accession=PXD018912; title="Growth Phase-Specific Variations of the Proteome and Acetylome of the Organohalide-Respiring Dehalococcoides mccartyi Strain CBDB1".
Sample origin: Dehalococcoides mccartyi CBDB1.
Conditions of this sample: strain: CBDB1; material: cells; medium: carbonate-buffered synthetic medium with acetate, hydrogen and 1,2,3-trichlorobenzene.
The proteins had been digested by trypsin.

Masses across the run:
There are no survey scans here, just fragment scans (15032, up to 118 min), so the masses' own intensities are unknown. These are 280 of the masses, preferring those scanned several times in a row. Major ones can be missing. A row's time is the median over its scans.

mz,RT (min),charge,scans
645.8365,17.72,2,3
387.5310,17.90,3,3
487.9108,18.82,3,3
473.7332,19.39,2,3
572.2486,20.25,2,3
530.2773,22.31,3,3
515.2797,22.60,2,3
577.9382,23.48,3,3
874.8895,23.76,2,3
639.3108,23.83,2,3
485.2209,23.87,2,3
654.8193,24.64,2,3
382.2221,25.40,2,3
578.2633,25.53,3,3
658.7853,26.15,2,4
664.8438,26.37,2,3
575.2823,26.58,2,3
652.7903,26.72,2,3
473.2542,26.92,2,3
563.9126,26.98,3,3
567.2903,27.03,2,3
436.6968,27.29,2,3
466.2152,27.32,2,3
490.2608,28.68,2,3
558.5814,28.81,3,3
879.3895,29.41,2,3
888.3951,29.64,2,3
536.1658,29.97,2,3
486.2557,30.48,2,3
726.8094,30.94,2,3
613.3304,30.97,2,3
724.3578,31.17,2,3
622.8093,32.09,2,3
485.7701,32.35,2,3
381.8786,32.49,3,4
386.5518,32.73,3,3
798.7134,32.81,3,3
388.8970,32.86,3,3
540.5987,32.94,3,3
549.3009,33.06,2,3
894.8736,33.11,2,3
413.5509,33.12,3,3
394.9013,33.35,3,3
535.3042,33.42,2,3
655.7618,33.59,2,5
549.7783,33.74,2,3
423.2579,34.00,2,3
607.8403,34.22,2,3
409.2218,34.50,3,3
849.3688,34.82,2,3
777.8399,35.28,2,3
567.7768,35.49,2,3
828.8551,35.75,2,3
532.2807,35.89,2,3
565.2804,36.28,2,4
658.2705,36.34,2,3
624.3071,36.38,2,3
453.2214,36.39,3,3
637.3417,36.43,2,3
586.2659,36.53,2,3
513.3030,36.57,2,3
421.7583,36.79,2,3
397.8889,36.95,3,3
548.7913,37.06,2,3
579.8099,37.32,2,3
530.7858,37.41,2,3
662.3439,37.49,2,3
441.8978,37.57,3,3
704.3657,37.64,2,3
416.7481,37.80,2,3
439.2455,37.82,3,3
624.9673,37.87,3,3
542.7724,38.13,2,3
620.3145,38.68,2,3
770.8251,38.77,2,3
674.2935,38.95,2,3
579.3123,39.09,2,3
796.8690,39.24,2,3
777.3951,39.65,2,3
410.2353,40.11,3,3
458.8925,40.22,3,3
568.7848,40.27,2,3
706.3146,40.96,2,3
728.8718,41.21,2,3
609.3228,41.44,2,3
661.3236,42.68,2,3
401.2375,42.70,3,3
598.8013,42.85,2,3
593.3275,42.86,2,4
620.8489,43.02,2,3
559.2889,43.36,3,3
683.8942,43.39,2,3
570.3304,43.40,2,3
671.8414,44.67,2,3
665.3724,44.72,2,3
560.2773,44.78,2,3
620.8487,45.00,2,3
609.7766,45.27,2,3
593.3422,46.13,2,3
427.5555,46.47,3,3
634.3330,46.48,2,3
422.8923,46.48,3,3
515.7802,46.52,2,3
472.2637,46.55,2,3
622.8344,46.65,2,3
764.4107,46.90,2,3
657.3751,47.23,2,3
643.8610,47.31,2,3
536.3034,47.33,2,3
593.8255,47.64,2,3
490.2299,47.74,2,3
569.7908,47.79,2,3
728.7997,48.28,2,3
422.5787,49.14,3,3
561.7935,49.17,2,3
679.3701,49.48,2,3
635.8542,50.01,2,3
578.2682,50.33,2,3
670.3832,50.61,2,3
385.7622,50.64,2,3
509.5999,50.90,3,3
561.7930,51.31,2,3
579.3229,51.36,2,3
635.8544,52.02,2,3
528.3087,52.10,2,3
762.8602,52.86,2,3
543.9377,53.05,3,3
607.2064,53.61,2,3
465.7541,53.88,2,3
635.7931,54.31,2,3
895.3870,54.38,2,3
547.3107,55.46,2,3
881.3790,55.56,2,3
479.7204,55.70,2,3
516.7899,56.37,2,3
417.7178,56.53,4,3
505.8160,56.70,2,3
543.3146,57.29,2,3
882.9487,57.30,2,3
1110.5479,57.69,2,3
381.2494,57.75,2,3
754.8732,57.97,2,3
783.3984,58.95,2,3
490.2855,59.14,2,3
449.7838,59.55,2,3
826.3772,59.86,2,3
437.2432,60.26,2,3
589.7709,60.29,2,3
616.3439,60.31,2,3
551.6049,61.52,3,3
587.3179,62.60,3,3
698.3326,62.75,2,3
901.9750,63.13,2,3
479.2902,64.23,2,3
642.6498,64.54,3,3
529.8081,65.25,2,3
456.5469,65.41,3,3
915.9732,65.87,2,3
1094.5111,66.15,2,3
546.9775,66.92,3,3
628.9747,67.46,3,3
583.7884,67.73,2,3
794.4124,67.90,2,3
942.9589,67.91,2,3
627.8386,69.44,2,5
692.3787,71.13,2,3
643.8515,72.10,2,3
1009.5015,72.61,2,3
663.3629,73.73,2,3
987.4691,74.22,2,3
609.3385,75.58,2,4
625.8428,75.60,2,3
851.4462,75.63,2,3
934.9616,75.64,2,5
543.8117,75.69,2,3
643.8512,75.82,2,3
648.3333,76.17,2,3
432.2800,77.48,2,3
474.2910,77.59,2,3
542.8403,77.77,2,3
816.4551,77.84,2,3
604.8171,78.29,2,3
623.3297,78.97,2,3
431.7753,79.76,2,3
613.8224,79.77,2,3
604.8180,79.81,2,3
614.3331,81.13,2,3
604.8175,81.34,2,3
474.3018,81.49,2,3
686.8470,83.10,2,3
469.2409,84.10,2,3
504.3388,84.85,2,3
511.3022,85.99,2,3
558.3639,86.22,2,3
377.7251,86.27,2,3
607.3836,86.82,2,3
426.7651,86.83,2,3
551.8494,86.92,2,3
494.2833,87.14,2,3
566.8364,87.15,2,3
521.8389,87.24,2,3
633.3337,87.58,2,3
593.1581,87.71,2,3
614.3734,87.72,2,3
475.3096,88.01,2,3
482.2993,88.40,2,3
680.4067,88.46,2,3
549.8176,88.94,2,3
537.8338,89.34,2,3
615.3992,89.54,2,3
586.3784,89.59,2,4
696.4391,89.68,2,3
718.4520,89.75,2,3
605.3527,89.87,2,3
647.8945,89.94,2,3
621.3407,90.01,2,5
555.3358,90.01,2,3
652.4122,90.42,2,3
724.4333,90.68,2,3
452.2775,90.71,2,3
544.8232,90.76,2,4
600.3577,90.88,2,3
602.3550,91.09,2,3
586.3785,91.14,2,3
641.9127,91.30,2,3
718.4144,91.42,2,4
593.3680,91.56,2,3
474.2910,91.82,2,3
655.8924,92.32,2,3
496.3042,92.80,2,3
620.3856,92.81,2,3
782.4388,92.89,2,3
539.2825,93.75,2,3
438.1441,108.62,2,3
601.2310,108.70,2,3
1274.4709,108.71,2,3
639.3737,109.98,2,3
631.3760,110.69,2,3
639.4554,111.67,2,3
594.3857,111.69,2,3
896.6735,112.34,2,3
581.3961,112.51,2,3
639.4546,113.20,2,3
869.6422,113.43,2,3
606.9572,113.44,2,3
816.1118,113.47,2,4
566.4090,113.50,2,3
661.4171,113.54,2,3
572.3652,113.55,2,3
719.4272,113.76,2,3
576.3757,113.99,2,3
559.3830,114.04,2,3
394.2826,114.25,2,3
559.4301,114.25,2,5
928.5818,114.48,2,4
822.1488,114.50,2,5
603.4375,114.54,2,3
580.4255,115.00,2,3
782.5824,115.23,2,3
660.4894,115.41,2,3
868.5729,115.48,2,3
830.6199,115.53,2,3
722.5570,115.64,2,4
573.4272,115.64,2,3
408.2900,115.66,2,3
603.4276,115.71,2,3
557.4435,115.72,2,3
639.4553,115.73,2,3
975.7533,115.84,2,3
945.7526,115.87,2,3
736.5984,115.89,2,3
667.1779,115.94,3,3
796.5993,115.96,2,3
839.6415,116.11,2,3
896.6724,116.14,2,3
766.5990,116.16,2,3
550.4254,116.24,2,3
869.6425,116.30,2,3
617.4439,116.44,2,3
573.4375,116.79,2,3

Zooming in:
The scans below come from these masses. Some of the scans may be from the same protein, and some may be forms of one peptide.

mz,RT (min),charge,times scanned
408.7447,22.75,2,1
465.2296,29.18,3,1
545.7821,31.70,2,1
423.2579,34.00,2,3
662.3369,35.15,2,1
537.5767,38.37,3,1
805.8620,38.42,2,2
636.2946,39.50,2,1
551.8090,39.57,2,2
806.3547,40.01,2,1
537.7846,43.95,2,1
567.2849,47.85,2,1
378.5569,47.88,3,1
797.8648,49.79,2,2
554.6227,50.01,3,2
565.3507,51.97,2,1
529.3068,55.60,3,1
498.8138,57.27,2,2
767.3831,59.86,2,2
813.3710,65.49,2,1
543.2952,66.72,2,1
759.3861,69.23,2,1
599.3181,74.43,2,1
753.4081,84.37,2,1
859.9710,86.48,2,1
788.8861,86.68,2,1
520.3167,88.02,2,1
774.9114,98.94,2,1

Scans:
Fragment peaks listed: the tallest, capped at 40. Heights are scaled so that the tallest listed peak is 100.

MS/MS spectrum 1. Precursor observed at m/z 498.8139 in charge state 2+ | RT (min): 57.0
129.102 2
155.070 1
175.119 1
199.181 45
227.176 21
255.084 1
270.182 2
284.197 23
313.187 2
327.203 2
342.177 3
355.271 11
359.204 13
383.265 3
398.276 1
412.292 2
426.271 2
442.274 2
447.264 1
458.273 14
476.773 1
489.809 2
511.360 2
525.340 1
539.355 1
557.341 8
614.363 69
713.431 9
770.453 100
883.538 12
Sequences that fit:
  ILGVGVVPSR, probability 99%
Source protein: Cell division protein FtsA (ftsA, A0A916NUQ6)
Peaks accounted for:
175.119 y1
359.204 y3
458.273 y4
557.341 y5
614.363 y6
713.431 y7
770.453 y8
883.538 y9
442.274 y9++
227.176 b2
284.197 b3
383.265 b4
539.355 b6
342.177 y3-NH3
199.181 a2
355.271 a4
511.360 a6
489.809 p-H2O++
270.182 int. LGV
313.187 int. GVGV
327.203 int. LGVG

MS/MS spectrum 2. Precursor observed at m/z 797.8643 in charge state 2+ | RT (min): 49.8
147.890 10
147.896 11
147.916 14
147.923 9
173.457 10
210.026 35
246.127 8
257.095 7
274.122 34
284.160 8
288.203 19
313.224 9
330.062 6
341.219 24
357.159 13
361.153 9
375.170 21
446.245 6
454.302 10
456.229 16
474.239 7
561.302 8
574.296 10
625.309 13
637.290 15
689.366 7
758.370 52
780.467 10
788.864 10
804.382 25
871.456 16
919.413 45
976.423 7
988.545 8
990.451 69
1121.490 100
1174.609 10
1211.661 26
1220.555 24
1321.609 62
Sequences that fit:
  IC(cam)TVMADTENGDLR, probability 99%
Source protein: Cell division protein FtsA (ftsA, A0A916NUQ6)
Peaks accounted for:
288.203 y2
574.296 y5
804.382 y7
919.413 y8
990.451 y9
1121.490 y10
1220.555 y11
1321.609 y12
274.122 b2
375.170 b3
474.239 b4
357.159 b3-H2O
456.229 b4-H2O
246.127 a2
446.245 a4
788.864 p-H2O++
361.153 int. C(cam)TV

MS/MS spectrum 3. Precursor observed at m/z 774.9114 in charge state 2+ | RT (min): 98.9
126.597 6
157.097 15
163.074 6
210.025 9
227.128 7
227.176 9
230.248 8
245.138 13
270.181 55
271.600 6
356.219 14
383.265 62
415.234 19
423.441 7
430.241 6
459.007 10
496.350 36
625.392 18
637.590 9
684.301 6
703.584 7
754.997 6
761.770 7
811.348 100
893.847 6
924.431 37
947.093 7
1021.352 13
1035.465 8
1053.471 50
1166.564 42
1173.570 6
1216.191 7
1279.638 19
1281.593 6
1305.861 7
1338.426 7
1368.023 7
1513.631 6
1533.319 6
Sequences that fit:
  (carb)-LIILELPSDDYSK, probability 90%
Source protein: Cell division protein FtsA (ftsA, A0A916NUQ6)
Peaks accounted for:
811.348 y7
924.431 y8
1053.471 y9
1166.564 y10
1279.638 y11
157.097 b1
270.181 b2
383.265 b3
496.350 b4
625.392 b5
1035.465 y9-H2O
227.176 int. II
356.219 int. ILE

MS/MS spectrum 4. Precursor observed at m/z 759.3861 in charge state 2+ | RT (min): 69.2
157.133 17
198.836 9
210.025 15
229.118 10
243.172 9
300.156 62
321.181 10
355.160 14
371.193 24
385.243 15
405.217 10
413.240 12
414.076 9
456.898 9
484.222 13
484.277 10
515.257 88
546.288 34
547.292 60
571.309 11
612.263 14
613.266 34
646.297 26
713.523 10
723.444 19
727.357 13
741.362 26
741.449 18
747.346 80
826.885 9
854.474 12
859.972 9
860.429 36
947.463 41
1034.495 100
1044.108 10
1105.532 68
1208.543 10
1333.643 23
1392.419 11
Sequences that fit:
  AIDIASSITMPQDR, probability 99%
Source protein: Cell division protein FtsA (ftsA, A0A916NUQ6)
Peaks accounted for:
515.257 y4
646.297 y5
747.346 y6
860.429 y7
947.463 y8
1034.495 y9
1105.532 y10
1333.643 y12
300.156 b3
413.240 b4
484.277 b5
571.309 b6
157.133 a2
385.243 a4
229.118 int. ID

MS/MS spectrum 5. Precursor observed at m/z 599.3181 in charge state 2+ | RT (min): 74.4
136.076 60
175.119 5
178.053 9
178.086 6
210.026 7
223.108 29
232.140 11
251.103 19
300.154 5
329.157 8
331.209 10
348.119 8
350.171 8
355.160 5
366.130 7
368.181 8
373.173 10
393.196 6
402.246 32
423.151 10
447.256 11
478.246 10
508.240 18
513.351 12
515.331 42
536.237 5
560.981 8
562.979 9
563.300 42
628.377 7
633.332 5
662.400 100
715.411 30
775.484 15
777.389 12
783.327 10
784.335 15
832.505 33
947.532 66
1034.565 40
Sequences that fit:
  YSDGLFLAVGR, probability 99%
Source protein: Isocitrate dehydrogenase (cbdbA408, A0A916KLY3)
Peaks accounted for:
175.119 y1
232.140 y2
331.209 y3
402.246 y4
515.331 y5
662.400 y6
775.484 y7
832.505 y8
947.532 y9
1034.565 y10
251.103 b2
366.130 b3
423.151 b4
536.237 b5
348.119 b3-H2O
223.108 a2
508.240 a5
373.173 int. SDGL
136.076 imm. Y

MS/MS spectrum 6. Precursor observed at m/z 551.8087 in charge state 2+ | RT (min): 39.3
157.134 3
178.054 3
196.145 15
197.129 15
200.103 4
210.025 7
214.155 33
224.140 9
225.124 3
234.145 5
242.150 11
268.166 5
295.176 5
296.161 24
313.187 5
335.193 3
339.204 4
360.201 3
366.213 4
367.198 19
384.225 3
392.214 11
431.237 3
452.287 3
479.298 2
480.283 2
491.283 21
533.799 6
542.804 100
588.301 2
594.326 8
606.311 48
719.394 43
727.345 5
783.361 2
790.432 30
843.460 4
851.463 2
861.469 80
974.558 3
Sequences that fit:
  QIAAIDVGTSK, probability 99%
Source protein: Cell division protein FtsA (ftsA, A0A916NUQ6)
Peaks accounted for:
234.145 y2
335.193 y3
392.214 y4
491.283 y5
606.311 y6
719.394 y7
360.201 y7++
790.432 y8
861.469 y9
431.237 y9++
974.558 y10
242.150 b2
313.187 b3
384.225 b4
588.301 y6-H2O
843.460 y9-H2O
224.140 b2-H2O
225.124 b2-NH3
295.176 b3-H2O
296.161 b3-NH3
366.213 b4-H2O
367.198 b4-NH3
479.298 b5-H2O
480.283 b5-NH3
594.326 b6-H2O
851.463 b9-H2O
214.155 a2
542.804 p-H2O++

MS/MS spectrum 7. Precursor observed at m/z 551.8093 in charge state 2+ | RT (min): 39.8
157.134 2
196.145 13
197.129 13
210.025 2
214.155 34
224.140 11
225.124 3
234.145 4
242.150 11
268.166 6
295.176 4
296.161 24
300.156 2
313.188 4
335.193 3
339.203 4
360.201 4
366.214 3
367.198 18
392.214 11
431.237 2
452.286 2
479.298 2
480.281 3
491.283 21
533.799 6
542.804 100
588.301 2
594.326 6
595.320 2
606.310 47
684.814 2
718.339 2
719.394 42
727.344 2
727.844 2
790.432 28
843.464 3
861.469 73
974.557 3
The same precursor as scan 6. The peaks in common include scan 6's y5, y6, y7, y7++, y8, y9, y9++ and y10.
Sequences that fit:
  QIAAIDVGTSK, probability 99%
Source protein: Cell division protein FtsA (ftsA, A0A916NUQ6)
Peaks accounted for:
234.145 y2
335.193 y3
392.214 y4
491.283 y5
606.310 y6
719.394 y7
360.201 y7++
790.432 y8
861.469 y9
431.237 y9++
974.557 y10
242.150 b2
313.188 b3
588.301 y6-H2O
843.464 y9-H2O
224.140 b2-H2O
225.124 b2-NH3
295.176 b3-H2O
296.161 b3-NH3
366.214 b4-H2O
367.198 b4-NH3
479.298 b5-H2O
480.281 b5-NH3
594.326 b6-H2O
214.155 a2
542.804 p-H2O++
300.156 int. AID

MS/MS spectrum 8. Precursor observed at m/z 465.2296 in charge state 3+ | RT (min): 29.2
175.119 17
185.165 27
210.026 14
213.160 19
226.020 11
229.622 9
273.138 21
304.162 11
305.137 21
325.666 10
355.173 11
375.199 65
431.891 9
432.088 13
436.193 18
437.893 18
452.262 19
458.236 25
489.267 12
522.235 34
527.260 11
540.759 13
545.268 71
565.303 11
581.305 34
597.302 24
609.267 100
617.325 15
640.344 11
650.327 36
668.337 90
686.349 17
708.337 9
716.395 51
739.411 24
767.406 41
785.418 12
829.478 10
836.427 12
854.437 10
Sequences that fit:
  EAIRESVSM(ox)AER, probability 99%
Source protein: Cell division protein FtsA (ftsA, A0A916NUQ6)
Peaks accounted for:
175.119 y1
304.162 y2
375.199 y3
522.235 y4
609.267 y5
305.137 y5++
708.337 y6
540.759 y9++
597.302 y10++
686.349 b6
785.418 b7
458.236 y4-CH4SO
545.268 y5-CH4SO
273.138 y5-CH4SO++
565.303 y10-CH4SO++
452.262 b4-H2O
581.305 b5-H2O
668.337 b6-H2O
767.406 b7-H2O
854.437 b8-H2O
Probable second peptide in the scan: VLVQAGVDK/2 at m/z 464.78, with b2 213.160, y5 489.267, y6 617.325, y7 716.395, y8 829.478

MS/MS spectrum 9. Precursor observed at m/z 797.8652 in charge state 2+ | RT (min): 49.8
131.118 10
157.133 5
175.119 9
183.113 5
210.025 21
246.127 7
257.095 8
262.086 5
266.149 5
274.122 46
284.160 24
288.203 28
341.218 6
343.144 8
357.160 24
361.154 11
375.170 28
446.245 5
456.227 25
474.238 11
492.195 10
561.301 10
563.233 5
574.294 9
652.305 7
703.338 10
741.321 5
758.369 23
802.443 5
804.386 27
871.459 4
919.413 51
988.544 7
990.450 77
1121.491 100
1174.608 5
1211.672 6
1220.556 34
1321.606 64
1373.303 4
Same precursor as scan 2 and at about the same time. Recurring here: scan 2's y2, y5, y7, y8, y9, y10, y11 and y12.
Sequences that fit:
  IC(cam)TVMADTENGDLR, probability 99%
Source protein: Cell division protein FtsA (ftsA, A0A916NUQ6)
Peaks accounted for:
175.119 y1
288.203 y2
574.294 y5
703.338 y6
804.386 y7
919.413 y8
990.450 y9
1121.491 y10
1220.556 y11
1321.606 y12
741.321 y13++
274.122 b2
375.170 b3
474.238 b4
652.305 y12-H2O++
357.160 b3-H2O
456.227 b4-H2O
246.127 a2
446.245 a4
262.086 int. C(cam)T
343.144 int. C(cam)TV-H2O
361.154 int. C(cam)TV
492.195 int. C(cam)TVM

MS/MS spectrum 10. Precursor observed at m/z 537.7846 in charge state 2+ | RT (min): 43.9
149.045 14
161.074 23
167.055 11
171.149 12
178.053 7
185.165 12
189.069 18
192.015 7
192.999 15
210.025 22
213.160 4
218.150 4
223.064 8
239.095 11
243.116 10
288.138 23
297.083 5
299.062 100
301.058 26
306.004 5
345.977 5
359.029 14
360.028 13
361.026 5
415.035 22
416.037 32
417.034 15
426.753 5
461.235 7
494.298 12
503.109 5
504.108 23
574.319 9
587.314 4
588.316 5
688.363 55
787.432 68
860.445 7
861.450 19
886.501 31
Sequences that fit:
  GMVVNLNEAK, probability 99%
Source protein: Cell division protein FtsA (ftsA, A0A916NUQ6)
Peaks accounted for:
218.150 y2
461.235 y4
574.319 y5
688.363 y6
787.432 y7
886.501 y8
189.069 b2
288.138 b3
161.074 a2

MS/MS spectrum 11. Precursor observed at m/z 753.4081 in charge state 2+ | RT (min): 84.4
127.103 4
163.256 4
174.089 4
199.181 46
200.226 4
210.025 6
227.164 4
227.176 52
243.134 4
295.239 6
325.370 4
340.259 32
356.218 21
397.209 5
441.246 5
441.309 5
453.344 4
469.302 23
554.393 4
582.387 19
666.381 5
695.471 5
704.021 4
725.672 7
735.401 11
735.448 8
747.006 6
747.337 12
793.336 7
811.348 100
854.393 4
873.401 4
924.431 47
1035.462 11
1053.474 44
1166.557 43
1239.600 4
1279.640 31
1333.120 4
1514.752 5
Relative to scan 3, this peptide measures about 43.01 Da lighter. Shared peaks include scan 3's y7, y8, y9, y10 and y11. Moved by the same mass: that scan's b2 to 227.176, b3 to 340.259, b4 to 453.344, b5 to 582.387.
Sequences that fit:
  LIILELPSDDYSK, probability 99%
Source protein: Cell division protein FtsA (ftsA, A0A916NUQ6)
Peaks accounted for:
397.209 y3
811.348 y7
924.431 y8
1053.474 y9
1166.557 y10
1279.640 y11
227.176 b2
340.259 b3
453.344 b4
582.387 b5
695.471 b6
793.336 y7-H2O
1035.462 y9-H2O
199.181 a2
554.393 a5
243.134 int. LE
356.218 int. ILE
469.302 int. IILE

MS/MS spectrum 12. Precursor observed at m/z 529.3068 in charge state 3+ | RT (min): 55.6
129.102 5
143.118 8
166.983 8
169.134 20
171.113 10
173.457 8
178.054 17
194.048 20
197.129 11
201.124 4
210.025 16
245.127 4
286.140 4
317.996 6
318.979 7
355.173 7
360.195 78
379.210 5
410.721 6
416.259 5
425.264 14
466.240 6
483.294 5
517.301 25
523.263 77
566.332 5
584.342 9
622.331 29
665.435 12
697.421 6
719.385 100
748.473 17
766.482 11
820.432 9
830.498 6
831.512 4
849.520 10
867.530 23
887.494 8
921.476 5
Sequences that fit:
  VAIKGPVTTPVGSGFR, probability 99%
Source protein: Isocitrate dehydrogenase (cbdbA408, A0A916KLY3)
Peaks accounted for:
379.210 y3
466.240 y4
523.263 y5
622.331 y6
719.385 y7
360.195 y7++
820.432 y8
410.721 y8++
921.476 y9
171.113 b2
665.435 b7
766.482 b8
867.530 b9
748.473 b8-H2O
849.520 b9-H2O
425.264 b9-H2O++
143.118 a2
169.134 int. PV-CO
197.129 int. PV
201.124 int. VT

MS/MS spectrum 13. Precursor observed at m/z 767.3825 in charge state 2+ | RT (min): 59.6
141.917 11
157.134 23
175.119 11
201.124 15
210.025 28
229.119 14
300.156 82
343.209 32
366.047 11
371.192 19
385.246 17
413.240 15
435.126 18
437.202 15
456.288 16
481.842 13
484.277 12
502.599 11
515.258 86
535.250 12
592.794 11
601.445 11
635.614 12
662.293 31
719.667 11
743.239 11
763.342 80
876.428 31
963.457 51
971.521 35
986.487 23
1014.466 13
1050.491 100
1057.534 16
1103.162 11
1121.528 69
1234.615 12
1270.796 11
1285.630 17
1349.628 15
Compared with scan 4, this peptide measures about 15.99 Da heavier. Shared peaks include that scan's b3, b4, b5 and y4. Shifted by that mass: scan 4's y5 to 662.293, y6 to 763.342, y7 to 876.428, y8 to 963.457, y9 to 1050.491.
Sequences that fit:
  AIDIASSITM(ox)PQDR, probability 99%
Source protein: Cell division protein FtsA (ftsA, A0A916NUQ6)
Peaks accounted for:
175.119 y1
515.258 y4
662.293 y5
763.342 y6
876.428 y7
963.457 y8
1050.491 y9
1121.528 y10
1234.615 y11
1349.628 y12
300.156 b3
413.240 b4
484.277 b5
986.487 y9-CH4SO
1057.534 y10-CH4SO
157.134 a2
385.246 a4
201.124 int. SI
229.119 int. ID

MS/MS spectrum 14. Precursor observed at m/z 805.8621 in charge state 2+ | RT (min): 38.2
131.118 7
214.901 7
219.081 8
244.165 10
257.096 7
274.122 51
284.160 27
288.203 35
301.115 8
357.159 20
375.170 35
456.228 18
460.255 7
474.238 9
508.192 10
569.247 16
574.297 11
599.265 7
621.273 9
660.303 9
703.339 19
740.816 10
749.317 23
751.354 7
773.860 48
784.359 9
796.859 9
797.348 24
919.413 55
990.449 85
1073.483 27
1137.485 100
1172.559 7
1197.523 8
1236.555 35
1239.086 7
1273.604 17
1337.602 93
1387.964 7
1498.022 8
Compared with scan 9, this peptide measures about 15.99 Da heavier. Shared peaks include that scan's b2, b3, b4, y2, y5, y6, y8 and y9. Moved by the same mass, divided by the ion's charge: that scan's y10 to 1137.485, y11 to 1236.555, y12 to 1337.602, y13++ to 749.317.
Sequences that fit:
  IC(cam)TVM(ox)ADTENGDLR, probability 99%
Source protein: Cell division protein FtsA (ftsA, A0A916NUQ6)
Peaks accounted for:
288.203 y2
460.255 y4
574.297 y5
703.339 y6
919.413 y8
990.449 y9
1137.485 y10
569.247 y10++
1236.555 y11
1337.602 y12
749.317 y13++
274.122 b2
375.170 b3
474.238 b4
621.273 b5
1073.483 y10-CH4SO
1172.559 y11-CH4SO
1273.604 y12-CH4SO
660.303 y12-H2O++
357.159 b3-H2O
456.228 b4-H2O
773.860 p-CH4SO++
796.859 p-H2O++
797.348 p-NH3++
219.081 int. M(ox)A
301.115 int. ENG
508.192 int. C(cam)TVM(ox)

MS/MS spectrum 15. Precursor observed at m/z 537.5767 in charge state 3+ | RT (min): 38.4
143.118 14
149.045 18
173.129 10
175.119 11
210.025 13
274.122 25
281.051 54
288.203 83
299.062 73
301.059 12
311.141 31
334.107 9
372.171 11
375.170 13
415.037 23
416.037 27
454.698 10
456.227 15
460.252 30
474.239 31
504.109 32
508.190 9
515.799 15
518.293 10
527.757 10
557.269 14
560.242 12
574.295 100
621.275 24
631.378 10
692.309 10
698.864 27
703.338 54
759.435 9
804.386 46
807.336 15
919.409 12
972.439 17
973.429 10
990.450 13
Same neutral mass as scan 14, at another charge and at about the same time. The peaks in common include scan 14's b4, b5, y2, y4, y5, y6, y8 and y9.
Sequences that fit:
  IC(cam)TVM(ox)ADTENGDLR, probability 99%
Source protein: Cell division protein FtsA (ftsA, A0A916NUQ6)
Peaks accounted for:
175.119 y1
288.203 y2
460.252 y4
574.295 y5
703.338 y6
804.386 y7
919.409 y8
990.450 y9
274.122 b2
375.170 b3
474.239 b4
621.275 b5
692.309 b6
807.336 b7
557.269 y5-NH3
972.439 y9-H2O
973.429 y9-NH3
560.242 y10-H2O++
456.227 b4-H2O
334.107 int. M(ox)AD
508.190 int. C(cam)TVM(ox)

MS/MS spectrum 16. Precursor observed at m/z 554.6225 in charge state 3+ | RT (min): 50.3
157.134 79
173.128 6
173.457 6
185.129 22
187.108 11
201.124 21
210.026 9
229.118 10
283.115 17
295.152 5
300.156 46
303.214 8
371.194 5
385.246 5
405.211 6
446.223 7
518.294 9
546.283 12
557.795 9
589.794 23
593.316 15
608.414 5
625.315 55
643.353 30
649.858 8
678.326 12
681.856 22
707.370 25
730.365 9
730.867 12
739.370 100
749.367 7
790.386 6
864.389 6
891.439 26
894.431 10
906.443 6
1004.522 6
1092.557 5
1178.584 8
Compared with scan 13, the neutral mass is about 128.10 Da heavier. Recurring here: that scan's b3. Shifted by that mass: that scan's y1 to 303.214 (y2 here), y4 to 643.353 (y5 here), y5 to 790.386 (y6 here), y6 to 891.439 (y7 here), y7 to 1004.522 (y8 here).
Sequences that fit:
  AIDIASSITM(ox)PQDRK, probability 99%
Source protein: Cell division protein FtsA (ftsA, A0A916NUQ6)
Peaks accounted for:
303.214 y2
643.353 y5
790.386 y6
891.439 y7
446.223 y7++
1004.522 y8
546.283 y9++
1178.584 y10
589.794 y10++
625.315 y11++
681.856 y12++
739.370 y13++
185.129 b2
300.156 b3
557.795 y10-CH4SO++
593.316 y11-CH4SO++
649.858 y12-CH4SO++
707.370 y13-CH4SO++
730.365 y13-H2O++
749.367 b14-H2O++
157.134 a2
173.128 int. SI-CO
201.124 int. SI
229.118 int. ID
730.867 y13-H2O++ isotope

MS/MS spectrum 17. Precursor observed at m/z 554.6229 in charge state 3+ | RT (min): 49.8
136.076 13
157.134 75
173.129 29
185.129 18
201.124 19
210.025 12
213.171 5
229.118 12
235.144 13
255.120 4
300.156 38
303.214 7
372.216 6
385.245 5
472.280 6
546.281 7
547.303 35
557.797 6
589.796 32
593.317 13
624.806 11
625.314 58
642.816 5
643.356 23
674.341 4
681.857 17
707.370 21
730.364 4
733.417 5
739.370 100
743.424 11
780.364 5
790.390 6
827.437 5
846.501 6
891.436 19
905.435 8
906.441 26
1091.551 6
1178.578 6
The same precursor as scan 16. The peaks in common include scan 16's y6, y7, y9++, y10, y10++, y11++, y12++ and y13++.
Sequences that fit:
  AIDIASSITM(ox)PQDRK, probability 99%
Source protein: Cell division protein FtsA (ftsA, A0A916NUQ6)
Peaks accounted for:
303.214 y2
643.356 y5
790.390 y6
891.436 y7
1091.551 y9
546.281 y9++
1178.578 y10
589.796 y10++
625.314 y11++
681.857 y12++
739.370 y13++
185.129 b2
300.156 b3
827.437 y7-CH4SO
557.797 y10-CH4SO++
593.317 y11-CH4SO++
707.370 y13-CH4SO++
730.364 y13-H2O++
157.134 a2
173.129 int. SI-CO
201.124 int. SI
229.118 int. ID

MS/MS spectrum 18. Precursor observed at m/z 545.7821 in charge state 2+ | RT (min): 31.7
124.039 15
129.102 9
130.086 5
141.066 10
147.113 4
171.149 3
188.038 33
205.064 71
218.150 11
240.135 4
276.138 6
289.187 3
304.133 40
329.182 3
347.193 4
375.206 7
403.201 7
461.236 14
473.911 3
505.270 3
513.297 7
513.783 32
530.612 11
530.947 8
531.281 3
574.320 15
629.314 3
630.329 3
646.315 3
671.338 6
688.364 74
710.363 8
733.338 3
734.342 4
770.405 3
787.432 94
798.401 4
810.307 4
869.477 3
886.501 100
Against scan 10, this peptide measures about 16.00 Da heavier. Recurring here: scan 10's y2, y4, y5, y6, y7 and y8. Shifted by that mass: scan 10's b2 to 205.064, b3 to 304.133.
Sequences that fit:
  GM(ox)VVNLNEAK, probability 99%
Source protein: Cell division protein FtsA (ftsA, A0A916NUQ6)
Peaks accounted for:
147.113 y1
218.150 y2
347.193 y3
461.236 y4
574.320 y5
688.364 y6
787.432 y7
886.501 y8
205.064 b2
304.133 b3
403.201 b4
630.329 b6
129.102 y1-H2O
130.086 y1-NH3
329.182 y3-H2O
671.338 y6-NH3
770.405 y7-NH3
869.477 y8-NH3
141.066 b2-CH4SO
240.135 b3-CH4SO
276.138 a3
375.206 a4
513.783 p-CH4SO++

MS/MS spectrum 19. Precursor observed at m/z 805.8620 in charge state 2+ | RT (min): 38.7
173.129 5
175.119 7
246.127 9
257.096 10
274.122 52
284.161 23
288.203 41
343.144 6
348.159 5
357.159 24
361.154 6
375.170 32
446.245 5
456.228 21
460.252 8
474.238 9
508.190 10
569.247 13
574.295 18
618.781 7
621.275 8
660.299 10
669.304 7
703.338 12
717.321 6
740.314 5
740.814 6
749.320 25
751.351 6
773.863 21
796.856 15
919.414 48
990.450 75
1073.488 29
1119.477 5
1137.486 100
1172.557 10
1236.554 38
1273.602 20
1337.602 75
Same precursor as scan 14. Shared peaks include that scan's y6, y8, y9, y10, y10++, y11, y12 and y13++.
Sequences that fit:
  IC(cam)TVM(ox)ADTENGDLR, probability 99%
Source protein: Cell division protein FtsA (ftsA, A0A916NUQ6)
Peaks accounted for:
175.119 y1
288.203 y2
460.252 y4
574.295 y5
703.338 y6
919.414 y8
990.450 y9
1137.486 y10
569.247 y10++
1236.554 y11
618.781 y11++
1337.602 y12
669.304 y12++
749.320 y13++
274.122 b2
375.170 b3
474.238 b4
621.275 b5
1073.488 y10-CH4SO
1119.477 y10-H2O
1172.557 y11-CH4SO
1273.602 y12-CH4SO
660.299 y12-H2O++
717.321 y13-CH4SO++
740.314 y13-H2O++
357.159 b3-H2O
456.228 b4-H2O
246.127 a2
446.245 a4
773.863 p-CH4SO++
796.856 p-H2O++
343.144 int. C(cam)TV-H2O
348.159 int. TVM(ox)
361.154 int. C(cam)TV
508.190 int. C(cam)TVM(ox)
740.814 y13-H2O++ isotope

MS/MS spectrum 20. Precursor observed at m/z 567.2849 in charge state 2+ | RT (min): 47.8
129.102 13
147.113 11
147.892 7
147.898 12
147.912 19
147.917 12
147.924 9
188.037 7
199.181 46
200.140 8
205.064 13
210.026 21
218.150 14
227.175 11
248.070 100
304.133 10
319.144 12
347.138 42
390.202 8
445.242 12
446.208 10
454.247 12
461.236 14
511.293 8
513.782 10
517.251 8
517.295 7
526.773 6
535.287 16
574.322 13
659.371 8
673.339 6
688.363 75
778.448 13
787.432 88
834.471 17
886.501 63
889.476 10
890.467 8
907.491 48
Against scan 18, the neutral mass is about 43.01 Da heavier. Recurring here: that scan's y1, y2, y4, y5, y6, y7 and y8. Shifted by that mass: that scan's b2 to 248.070, b3 to 347.138, b4 to 446.208, b6 to 673.339.
Sequences that fit:
  (carb)-GM(ox)VVNLNEAK, probability 90%
Source protein: Cell division protein FtsA (ftsA, A0A916NUQ6)
Peaks accounted for:
147.113 y1
218.150 y2
461.236 y4
574.322 y5
688.363 y6
787.432 y7
886.501 y8
248.070 b2
347.138 b3
446.208 b4
673.339 b6
129.102 y1-H2O
200.140 y2-H2O
319.144 a3
535.287 p-CH4SO++

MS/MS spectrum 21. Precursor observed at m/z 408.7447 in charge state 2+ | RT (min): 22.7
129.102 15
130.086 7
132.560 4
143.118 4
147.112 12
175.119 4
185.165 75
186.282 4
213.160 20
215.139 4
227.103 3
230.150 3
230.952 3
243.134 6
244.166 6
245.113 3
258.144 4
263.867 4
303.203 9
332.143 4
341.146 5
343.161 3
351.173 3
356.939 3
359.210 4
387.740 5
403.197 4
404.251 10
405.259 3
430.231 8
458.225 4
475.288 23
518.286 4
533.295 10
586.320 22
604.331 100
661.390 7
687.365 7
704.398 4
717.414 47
Sequences that fit:
  VLEATGVK, probability 98%
Source protein: Isocitrate dehydrogenase (cbdbA408, A0A916KLY3)
Peaks accounted for:
147.112 y1
303.203 y3
404.251 y4
475.288 y5
604.331 y6
717.414 y7
359.210 y7++
213.160 b2
129.102 y1-H2O
130.086 y1-NH3
586.320 y6-H2O
185.165 a2
215.139 int. LE-CO
243.134 int. LE
258.144 int. TGV

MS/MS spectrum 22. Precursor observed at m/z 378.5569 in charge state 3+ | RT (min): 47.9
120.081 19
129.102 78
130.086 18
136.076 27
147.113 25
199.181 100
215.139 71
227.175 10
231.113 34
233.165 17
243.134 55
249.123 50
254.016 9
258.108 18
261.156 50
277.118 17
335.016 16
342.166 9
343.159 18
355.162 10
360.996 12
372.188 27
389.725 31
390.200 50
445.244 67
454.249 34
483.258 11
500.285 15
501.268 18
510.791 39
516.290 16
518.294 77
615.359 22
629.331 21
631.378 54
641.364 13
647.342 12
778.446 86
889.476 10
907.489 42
Sequences that fit:
  LIEFIKENK, probability 99%
Source protein: Isocitrate dehydrogenase (cbdbA408, A0A916KLY3)
Peaks accounted for:
147.113 y1
261.156 y2
390.200 y3
518.294 y4
631.378 y5
778.446 y6
389.725 y6++
907.489 y7
454.249 y7++
510.791 y8++
227.175 b2
129.102 y1-H2O
130.086 y1-NH3
372.188 y3-H2O
500.285 y4-H2O
501.268 y4-NH3
889.476 y7-H2O
445.244 y7-H2O++
199.181 a2
215.139 int. IE-CO
243.134 int. IE
249.123 int. EF-CO
277.118 int. EF
120.081 imm. F

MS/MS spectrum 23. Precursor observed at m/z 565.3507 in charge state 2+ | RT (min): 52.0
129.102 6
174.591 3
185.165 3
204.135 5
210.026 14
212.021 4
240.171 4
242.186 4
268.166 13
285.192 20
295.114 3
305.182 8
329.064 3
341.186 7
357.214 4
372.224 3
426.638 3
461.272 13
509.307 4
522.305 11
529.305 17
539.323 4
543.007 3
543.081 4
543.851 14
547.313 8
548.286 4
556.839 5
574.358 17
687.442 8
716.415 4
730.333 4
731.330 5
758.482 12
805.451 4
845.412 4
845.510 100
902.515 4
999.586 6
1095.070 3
Sequences that fit:
  LK(carb)SALIGVTGK, probability 90%
Source protein: Cell division protein FtsA (ftsA, A0A916NUQ6)
Peaks accounted for:
204.135 y2
305.182 y3
461.272 y5
574.358 y6
687.442 y7
758.482 y8
845.510 y9
285.192 b2
372.224 b3
129.102 y1-H2O
999.586 y10-NH3
268.166 b2-NH3
539.323 b5-NH3
556.839 p-NH3++

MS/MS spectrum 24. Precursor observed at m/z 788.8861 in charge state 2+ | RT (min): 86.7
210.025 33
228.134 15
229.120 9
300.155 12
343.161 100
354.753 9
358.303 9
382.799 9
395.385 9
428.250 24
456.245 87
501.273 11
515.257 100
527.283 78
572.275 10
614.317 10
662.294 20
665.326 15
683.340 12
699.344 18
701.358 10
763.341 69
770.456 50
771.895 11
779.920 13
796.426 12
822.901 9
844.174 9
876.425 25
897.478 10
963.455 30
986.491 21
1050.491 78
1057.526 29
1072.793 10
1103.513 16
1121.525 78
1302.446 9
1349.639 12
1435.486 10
Compared with scan 13, the neutral mass is about 43.01 Da heavier. The peaks in common include that scan's y4, y5, y6, y7, y8, y9, y10 and y12. Moved by the same mass: that scan's b3 to 343.161, b4 to 456.245, b5 to 527.283.
Sequences that fit:
  (carb)-AIDIASSITM(ox)PQDR, probability 90%
Source protein: Cell division protein FtsA (ftsA, A0A916NUQ6)
Peaks accounted for:
515.257 y4
662.294 y5
763.341 y6
876.425 y7
963.455 y8
1050.491 y9
1121.525 y10
1349.639 y12
228.134 b2
343.161 b3
456.245 b4
527.283 b5
614.317 b6
699.344 y6-CH4SO
986.491 y9-CH4SO
1057.526 y10-CH4SO
1103.513 y10-H2O
683.340 b7-H2O
796.426 b8-H2O
428.250 a4
229.120 int. ID
300.155 int. DIA

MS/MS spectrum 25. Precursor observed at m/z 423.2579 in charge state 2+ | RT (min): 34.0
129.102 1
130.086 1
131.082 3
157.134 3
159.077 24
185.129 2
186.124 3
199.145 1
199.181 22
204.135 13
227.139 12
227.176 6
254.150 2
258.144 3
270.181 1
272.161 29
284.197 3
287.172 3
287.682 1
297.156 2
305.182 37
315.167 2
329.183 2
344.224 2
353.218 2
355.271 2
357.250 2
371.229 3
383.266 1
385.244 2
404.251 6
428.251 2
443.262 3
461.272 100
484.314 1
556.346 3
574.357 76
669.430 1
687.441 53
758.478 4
Against scan 23, the neutral mass is about 284.19 Da lighter. The peaks in common include that scan's y2, y3, y5, y6, y7 and y8.
Sequences that fit:
  SALIGVTGK, probability 99%
Source protein: Cell division protein FtsA (ftsA, A0A916NUQ6)
Peaks accounted for:
204.135 y2
305.182 y3
404.251 y4
461.272 y5
574.357 y6
287.682 y6++
687.441 y7
344.224 y7++
758.478 y8
159.077 b2
272.161 b3
385.244 b4
129.102 y1-H2O
130.086 y1-NH3
186.124 y2-H2O
287.172 y3-H2O
443.262 y5-H2O
556.346 y6-H2O
669.430 y7-H2O
371.229 y8-NH3++
254.150 b3-H2O
131.082 a2
357.250 a4
157.134 int. AL-CO
185.129 int. AL
199.181 int. LI-CO
227.176 int. LI
258.144 int. GVT
270.181 int. IGV
284.197 int. LIG
315.167 int. GVTG
383.266 int. LIGV

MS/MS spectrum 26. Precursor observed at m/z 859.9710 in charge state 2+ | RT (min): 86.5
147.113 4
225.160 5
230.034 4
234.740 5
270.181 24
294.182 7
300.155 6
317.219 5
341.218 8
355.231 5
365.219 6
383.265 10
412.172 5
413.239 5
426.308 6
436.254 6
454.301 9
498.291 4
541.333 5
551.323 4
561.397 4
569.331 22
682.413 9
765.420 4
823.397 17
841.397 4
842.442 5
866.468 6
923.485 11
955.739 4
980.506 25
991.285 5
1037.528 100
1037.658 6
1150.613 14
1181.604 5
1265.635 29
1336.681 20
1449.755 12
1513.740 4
Sequences that fit:
  GVILADIGGGTTDIAAFK, probability 99%
Source protein: Cell division protein FtsA (ftsA, A0A916NUQ6)
Peaks accounted for:
147.113 y1
294.182 y2
365.219 y3
436.254 y4
765.420 y7
866.468 y8
923.485 y9
980.506 y10
1037.528 y11
1150.613 y12
1265.635 y13
1336.681 y14
1449.755 y15
270.181 b3
383.265 b4
454.301 b5
569.331 b6
682.413 b7
551.323 b6-H2O
426.308 a5
541.333 a6
300.155 int. LAD
413.239 int. ILAD

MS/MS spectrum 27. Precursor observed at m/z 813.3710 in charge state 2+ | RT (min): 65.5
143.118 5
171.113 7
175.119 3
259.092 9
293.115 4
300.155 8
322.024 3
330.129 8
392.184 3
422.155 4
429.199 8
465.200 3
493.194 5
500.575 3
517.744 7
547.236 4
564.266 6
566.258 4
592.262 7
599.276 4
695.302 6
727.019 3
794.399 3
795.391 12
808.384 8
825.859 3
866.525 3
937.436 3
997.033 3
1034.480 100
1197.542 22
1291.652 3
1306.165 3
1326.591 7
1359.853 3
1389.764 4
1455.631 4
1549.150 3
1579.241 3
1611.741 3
Sequences that fit:
  VAEEYPEIEFEDR, probability 99%
Source protein: Isocitrate dehydrogenase (cbdbA408, A0A916KLY3)
Peaks accounted for:
175.119 y1
566.258 y4
695.302 y5
808.384 y6
937.436 y7
1034.480 y8
517.744 y8++
1197.542 y9
599.276 y9++
1326.591 y10
1455.631 y11
171.113 b2
300.155 b3
429.199 b4
592.262 b5
143.118 a2
564.266 a5
259.092 int. EE
293.115 int. EY
330.129 int. AEE
422.155 int. EEY
493.194 int. AEEY

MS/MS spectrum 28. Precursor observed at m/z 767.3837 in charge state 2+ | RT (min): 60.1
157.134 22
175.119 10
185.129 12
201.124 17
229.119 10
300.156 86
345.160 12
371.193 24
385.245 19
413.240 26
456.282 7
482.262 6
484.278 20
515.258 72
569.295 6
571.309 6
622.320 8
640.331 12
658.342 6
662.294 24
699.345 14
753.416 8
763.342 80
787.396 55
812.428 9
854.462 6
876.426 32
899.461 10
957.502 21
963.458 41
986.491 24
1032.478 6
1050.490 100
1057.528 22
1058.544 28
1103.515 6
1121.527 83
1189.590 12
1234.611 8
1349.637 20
Same precursor as scan 13. The peaks in common include that scan's y5, y6, y7, y8, y9, y10, y11 and y12.
Sequences that fit:
  AIDIASSITM(ox)PQDR, probability 99%
Source protein: Cell division protein FtsA (ftsA, A0A916NUQ6)
Peaks accounted for:
175.119 y1
515.258 y4
662.294 y5
763.342 y6
876.426 y7
963.458 y8
1050.490 y9
1121.527 y10
1234.611 y11
1349.637 y12
185.129 b2
300.156 b3
413.240 b4
484.278 b5
571.309 b6
658.342 b7
699.345 y6-CH4SO
812.428 y7-CH4SO
899.461 y8-CH4SO
986.491 y9-CH4SO
1032.478 y9-H2O
1057.528 y10-CH4SO
1103.515 y10-H2O
640.331 b7-H2O
753.416 b8-H2O
854.462 b9-H2O
157.134 a2
385.245 a4
456.282 a5
201.124 int. SI
229.119 int. ID

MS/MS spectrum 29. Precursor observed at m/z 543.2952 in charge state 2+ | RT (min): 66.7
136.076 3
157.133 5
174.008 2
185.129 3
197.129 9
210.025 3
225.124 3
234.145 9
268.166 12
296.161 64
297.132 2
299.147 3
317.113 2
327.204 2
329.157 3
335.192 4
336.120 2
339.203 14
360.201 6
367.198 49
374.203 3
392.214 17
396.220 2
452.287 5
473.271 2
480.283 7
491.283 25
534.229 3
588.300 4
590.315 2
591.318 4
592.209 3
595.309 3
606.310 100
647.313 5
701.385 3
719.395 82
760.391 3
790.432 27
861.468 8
Compared with scan 6, the neutral mass is about 17.03 Da lighter. Shared peaks include that scan's y3, y4, y5, y6, y7, y7++, y8 and y9. Shifted by that mass: scan 6's b2 to 225.124, b3 to 296.161, b4 to 367.198.
Sequences that fit:
  (pyro)-QIAAIDVGTSK, probability 99%
Source protein: Cell division protein FtsA (ftsA, A0A916NUQ6)
Peaks accounted for:
234.145 y2
335.192 y3
392.214 y4
491.283 y5
606.310 y6
719.395 y7
360.201 y7++
790.432 y8
861.468 y9
225.124 b2
296.161 b3
367.198 b4
480.283 b5
595.309 b6
374.203 y4-H2O
473.271 y5-H2O
588.300 y6-H2O
701.385 y7-H2O
197.129 a2
268.166 a3
339.203 a4
452.287 a5
157.133 int. IA-CO
185.129 int. IA

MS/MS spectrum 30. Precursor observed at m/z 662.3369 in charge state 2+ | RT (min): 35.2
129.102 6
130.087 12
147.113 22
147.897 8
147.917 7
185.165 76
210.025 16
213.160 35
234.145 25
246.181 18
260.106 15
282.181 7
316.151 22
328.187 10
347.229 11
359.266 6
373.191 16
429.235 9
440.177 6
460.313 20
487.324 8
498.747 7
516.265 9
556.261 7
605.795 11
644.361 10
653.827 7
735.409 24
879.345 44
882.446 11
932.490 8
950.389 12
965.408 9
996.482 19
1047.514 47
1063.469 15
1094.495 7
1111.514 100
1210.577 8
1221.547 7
Sequences that fit:
  IVDNM(ox)TM(ox)QLVK, probability 99%
Source protein: Isocitrate dehydrogenase (cbdbA408, A0A916KLY3)
Peaks accounted for:
147.113 y1
246.181 y2
359.266 y3
487.324 y4
735.409 y6
882.446 y7
996.482 y8
498.747 y8++
1111.514 y9
556.261 y9++
1210.577 y10
605.795 y10++
213.160 b2
328.187 b3
965.408 b8
129.102 y1-H2O
130.087 y1-NH3
932.490 y8-CH4SO
1047.514 y9-CH4SO
1094.495 y9-NH3
185.165 a2
653.827 p-NH3++
Probable second peptide in the scan: VC(cam)LAPC(cam)ESAC(cam)R/2 at m/z 661.79, with b2 260.106, b3 373.191, y7 879.345, y8 950.389, y9 1063.469

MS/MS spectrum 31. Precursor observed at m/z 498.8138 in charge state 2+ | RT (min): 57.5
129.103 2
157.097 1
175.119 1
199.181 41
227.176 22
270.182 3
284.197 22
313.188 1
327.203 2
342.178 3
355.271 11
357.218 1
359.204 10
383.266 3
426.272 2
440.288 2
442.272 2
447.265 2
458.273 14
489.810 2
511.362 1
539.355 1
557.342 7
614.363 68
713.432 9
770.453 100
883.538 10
The same precursor as scan 1. The peaks in common include that scan's y3, y4, y5, y6, y7, y8, y9 and y9++.
Sequences that fit:
  ILGVGVVPSR, probability 99%
Source protein: Cell division protein FtsA (ftsA, A0A916NUQ6)
Peaks accounted for:
175.119 y1
359.204 y3
458.273 y4
557.342 y5
614.363 y6
713.432 y7
357.218 y7++
770.453 y8
883.538 y9
442.272 y9++
227.176 b2
284.197 b3
383.266 b4
440.288 b5
539.355 b6
342.178 y3-NH3
199.181 a2
355.271 a4
511.362 a6
489.810 p-H2O++
129.103 int. GV-CO
157.097 int. GV
270.182 int. LGV
313.188 int. GVGV
327.203 int. LGVG

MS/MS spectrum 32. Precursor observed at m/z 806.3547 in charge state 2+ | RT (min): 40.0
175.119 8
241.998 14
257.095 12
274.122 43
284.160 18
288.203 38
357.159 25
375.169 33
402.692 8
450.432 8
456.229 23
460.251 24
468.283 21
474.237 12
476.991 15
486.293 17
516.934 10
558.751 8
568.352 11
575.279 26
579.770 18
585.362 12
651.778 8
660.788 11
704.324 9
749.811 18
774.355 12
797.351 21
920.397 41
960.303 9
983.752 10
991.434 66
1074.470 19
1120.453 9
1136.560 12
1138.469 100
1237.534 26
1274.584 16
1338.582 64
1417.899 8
Relative to scan 14, the neutral mass is about 0.99 Da heavier. The peaks in common include that scan's b2, b3, b4, y2 and y4. Moved by the same mass: scan 14's y5 to 575.279, y6 to 704.324, y8 to 920.397, y9 to 991.434, y10 to 1138.469.
Sequences that fit:
  IC(cam)TVM(ox)ADTEN(deam)GDLR, probability 99%
Source protein: Cell division protein FtsA (ftsA, A0A916NUQ6)
Peaks accounted for:
175.119 y1
288.203 y2
460.251 y4
575.279 y5
704.324 y6
920.397 y8
991.434 y9
1138.469 y10
1237.534 y11
1338.582 y12
749.811 y13++
274.122 b2
375.169 b3
474.237 b4
1074.470 y10-CH4SO
1120.453 y10-H2O
1274.584 y12-CH4SO
660.788 y12-H2O++
357.159 b3-H2O
456.229 b4-H2O
774.355 p-CH4SO++
797.351 p-H2O++

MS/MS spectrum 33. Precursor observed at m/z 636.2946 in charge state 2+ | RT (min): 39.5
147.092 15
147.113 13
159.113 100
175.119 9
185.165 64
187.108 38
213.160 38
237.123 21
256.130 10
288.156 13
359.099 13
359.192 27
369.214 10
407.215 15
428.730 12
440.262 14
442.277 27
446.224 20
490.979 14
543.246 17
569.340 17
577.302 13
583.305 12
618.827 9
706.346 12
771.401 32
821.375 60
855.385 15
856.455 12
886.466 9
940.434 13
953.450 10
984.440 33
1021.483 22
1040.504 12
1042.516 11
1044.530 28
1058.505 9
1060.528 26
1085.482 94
Sequences that fit:
  SVTYDM(ox)LSPDK, probability 99%
Source protein: Isocitrate dehydrogenase (cbdbA408, A0A916KLY3)
Peaks accounted for:
147.113 y1
359.192 y3
446.224 y4
706.346 y6
821.375 y7
984.440 y8
1085.482 y9
543.246 y9++
187.108 b2
288.156 b3
1021.483 y9-CH4SO
159.113 a2

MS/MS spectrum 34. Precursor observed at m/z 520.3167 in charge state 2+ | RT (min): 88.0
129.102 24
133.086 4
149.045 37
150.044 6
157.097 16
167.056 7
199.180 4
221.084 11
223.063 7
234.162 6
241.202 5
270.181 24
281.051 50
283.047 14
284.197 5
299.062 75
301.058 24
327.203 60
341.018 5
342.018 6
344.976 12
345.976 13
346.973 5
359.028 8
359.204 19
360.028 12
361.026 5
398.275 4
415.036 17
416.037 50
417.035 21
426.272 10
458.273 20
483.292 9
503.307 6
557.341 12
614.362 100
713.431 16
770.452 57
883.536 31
Against scan 1, the neutral mass is about 43.01 Da heavier. The peaks in common include scan 1's y3, y4, y5, y6, y7, y8 and y9. Moved by the same mass: that scan's b2 to 270.181, b3 to 327.203, b4 to 426.272.
Sequences that fit:
  (carb)-ILGVGVVPSR, probability 90%
Source protein: Cell division protein FtsA (ftsA, A0A916NUQ6)
Peaks accounted for:
359.204 y3
458.273 y4
557.341 y5
614.362 y6
713.431 y7
770.452 y8
883.536 y9
157.097 b1
270.181 b2
327.203 b3
426.272 b4
483.292 b5
129.102 a1
398.275 a4

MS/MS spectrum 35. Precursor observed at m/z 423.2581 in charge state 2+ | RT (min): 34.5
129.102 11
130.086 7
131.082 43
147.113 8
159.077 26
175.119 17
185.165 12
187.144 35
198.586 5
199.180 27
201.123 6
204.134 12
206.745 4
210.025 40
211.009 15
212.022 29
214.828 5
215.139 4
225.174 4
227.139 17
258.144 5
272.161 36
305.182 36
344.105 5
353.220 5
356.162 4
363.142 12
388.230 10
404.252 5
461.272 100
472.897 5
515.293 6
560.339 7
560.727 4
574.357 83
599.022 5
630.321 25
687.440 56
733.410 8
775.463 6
The same precursor as scan 25. Recurring here: scan 25's b2, b3, y2, y3, y4, y5, y6 and y7.
Sequences that fit:
  SALIGVTGK, probability 99%
Source protein: Cell division protein FtsA (ftsA, A0A916NUQ6)
Peaks accounted for:
147.113 y1
204.134 y2
305.182 y3
404.252 y4
461.272 y5
574.357 y6
687.440 y7
159.077 b2
272.161 b3
129.102 y1-H2O
130.086 y1-NH3
131.082 a2
201.123 int. VT
258.144 int. GVT

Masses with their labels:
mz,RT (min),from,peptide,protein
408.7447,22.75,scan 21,VLEATGVK,cbdbA408
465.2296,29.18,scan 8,EAIRESVSM(ox)AER,ftsA
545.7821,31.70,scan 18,GM(ox)VVNLNEAK,ftsA
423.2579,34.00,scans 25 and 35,SALIGVTGK,ftsA
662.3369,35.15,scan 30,IVDNM(ox)TM(ox)QLVK,cbdbA408
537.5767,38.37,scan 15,IC(cam)TVM(ox)ADTENGDLR,ftsA
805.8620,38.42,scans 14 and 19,IC(cam)TVM(ox)ADTENGDLR,ftsA
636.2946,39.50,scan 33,SVTYDM(ox)LSPDK,cbdbA408
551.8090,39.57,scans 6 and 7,QIAAIDVGTSK,ftsA
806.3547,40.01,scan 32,IC(cam)TVM(ox)ADTEN(deam)GDLR,ftsA
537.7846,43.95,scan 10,GMVVNLNEAK,ftsA
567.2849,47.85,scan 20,(carb)-GM(ox)VVNLNEAK,ftsA
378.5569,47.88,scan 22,LIEFIKENK,cbdbA408
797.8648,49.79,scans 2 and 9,IC(cam)TVMADTENGDLR,ftsA
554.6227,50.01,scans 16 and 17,AIDIASSITM(ox)PQDRK,ftsA
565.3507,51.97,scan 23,LK(carb)SALIGVTGK,ftsA
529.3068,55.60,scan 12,VAIKGPVTTPVGSGFR,cbdbA408
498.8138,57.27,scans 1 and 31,ILGVGVVPSR,ftsA
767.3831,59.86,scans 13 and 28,AIDIASSITM(ox)PQDR,ftsA
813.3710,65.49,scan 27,VAEEYPEIEFEDR,cbdbA408
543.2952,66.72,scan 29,(pyro)-QIAAIDVGTSK,ftsA
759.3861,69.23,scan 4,AIDIASSITMPQDR,ftsA
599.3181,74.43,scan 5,YSDGLFLAVGR,cbdbA408
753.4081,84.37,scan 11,LIILELPSDDYSK,ftsA
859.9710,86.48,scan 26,GVILADIGGGTTDIAAFK,ftsA
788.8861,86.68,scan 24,(carb)-AIDIASSITM(ox)PQDR,ftsA
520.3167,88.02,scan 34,(carb)-ILGVGVVPSR,ftsA
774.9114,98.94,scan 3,(carb)-LIILELPSDDYSK,ftsA

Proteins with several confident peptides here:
- Scans 1, 2, 3, 4, 6, 7, 8, 9, 10, 11, 13, 14, 15, 16, 17, 18, 19, 20, 23, 24, 25, 26, 28, 29, 31, 32, 34 and 35: 11 peptides of Cell division protein FtsA (ftsA, A0A916NUQ6). These scans cover residues 5-39, 44-65, 71-81, 109-123, 202-219 and 297-309 of its 400 residues.
- Scans 5, 12, 21, 22, 27, 30 and 33: 7 peptides of Isocitrate dehydrogenase (cbdbA408, A0A916KLY3). These scans cover residues 24-31, 64-79, 139-147, 197-207, 209-232 and 330-340 of its 359 residues.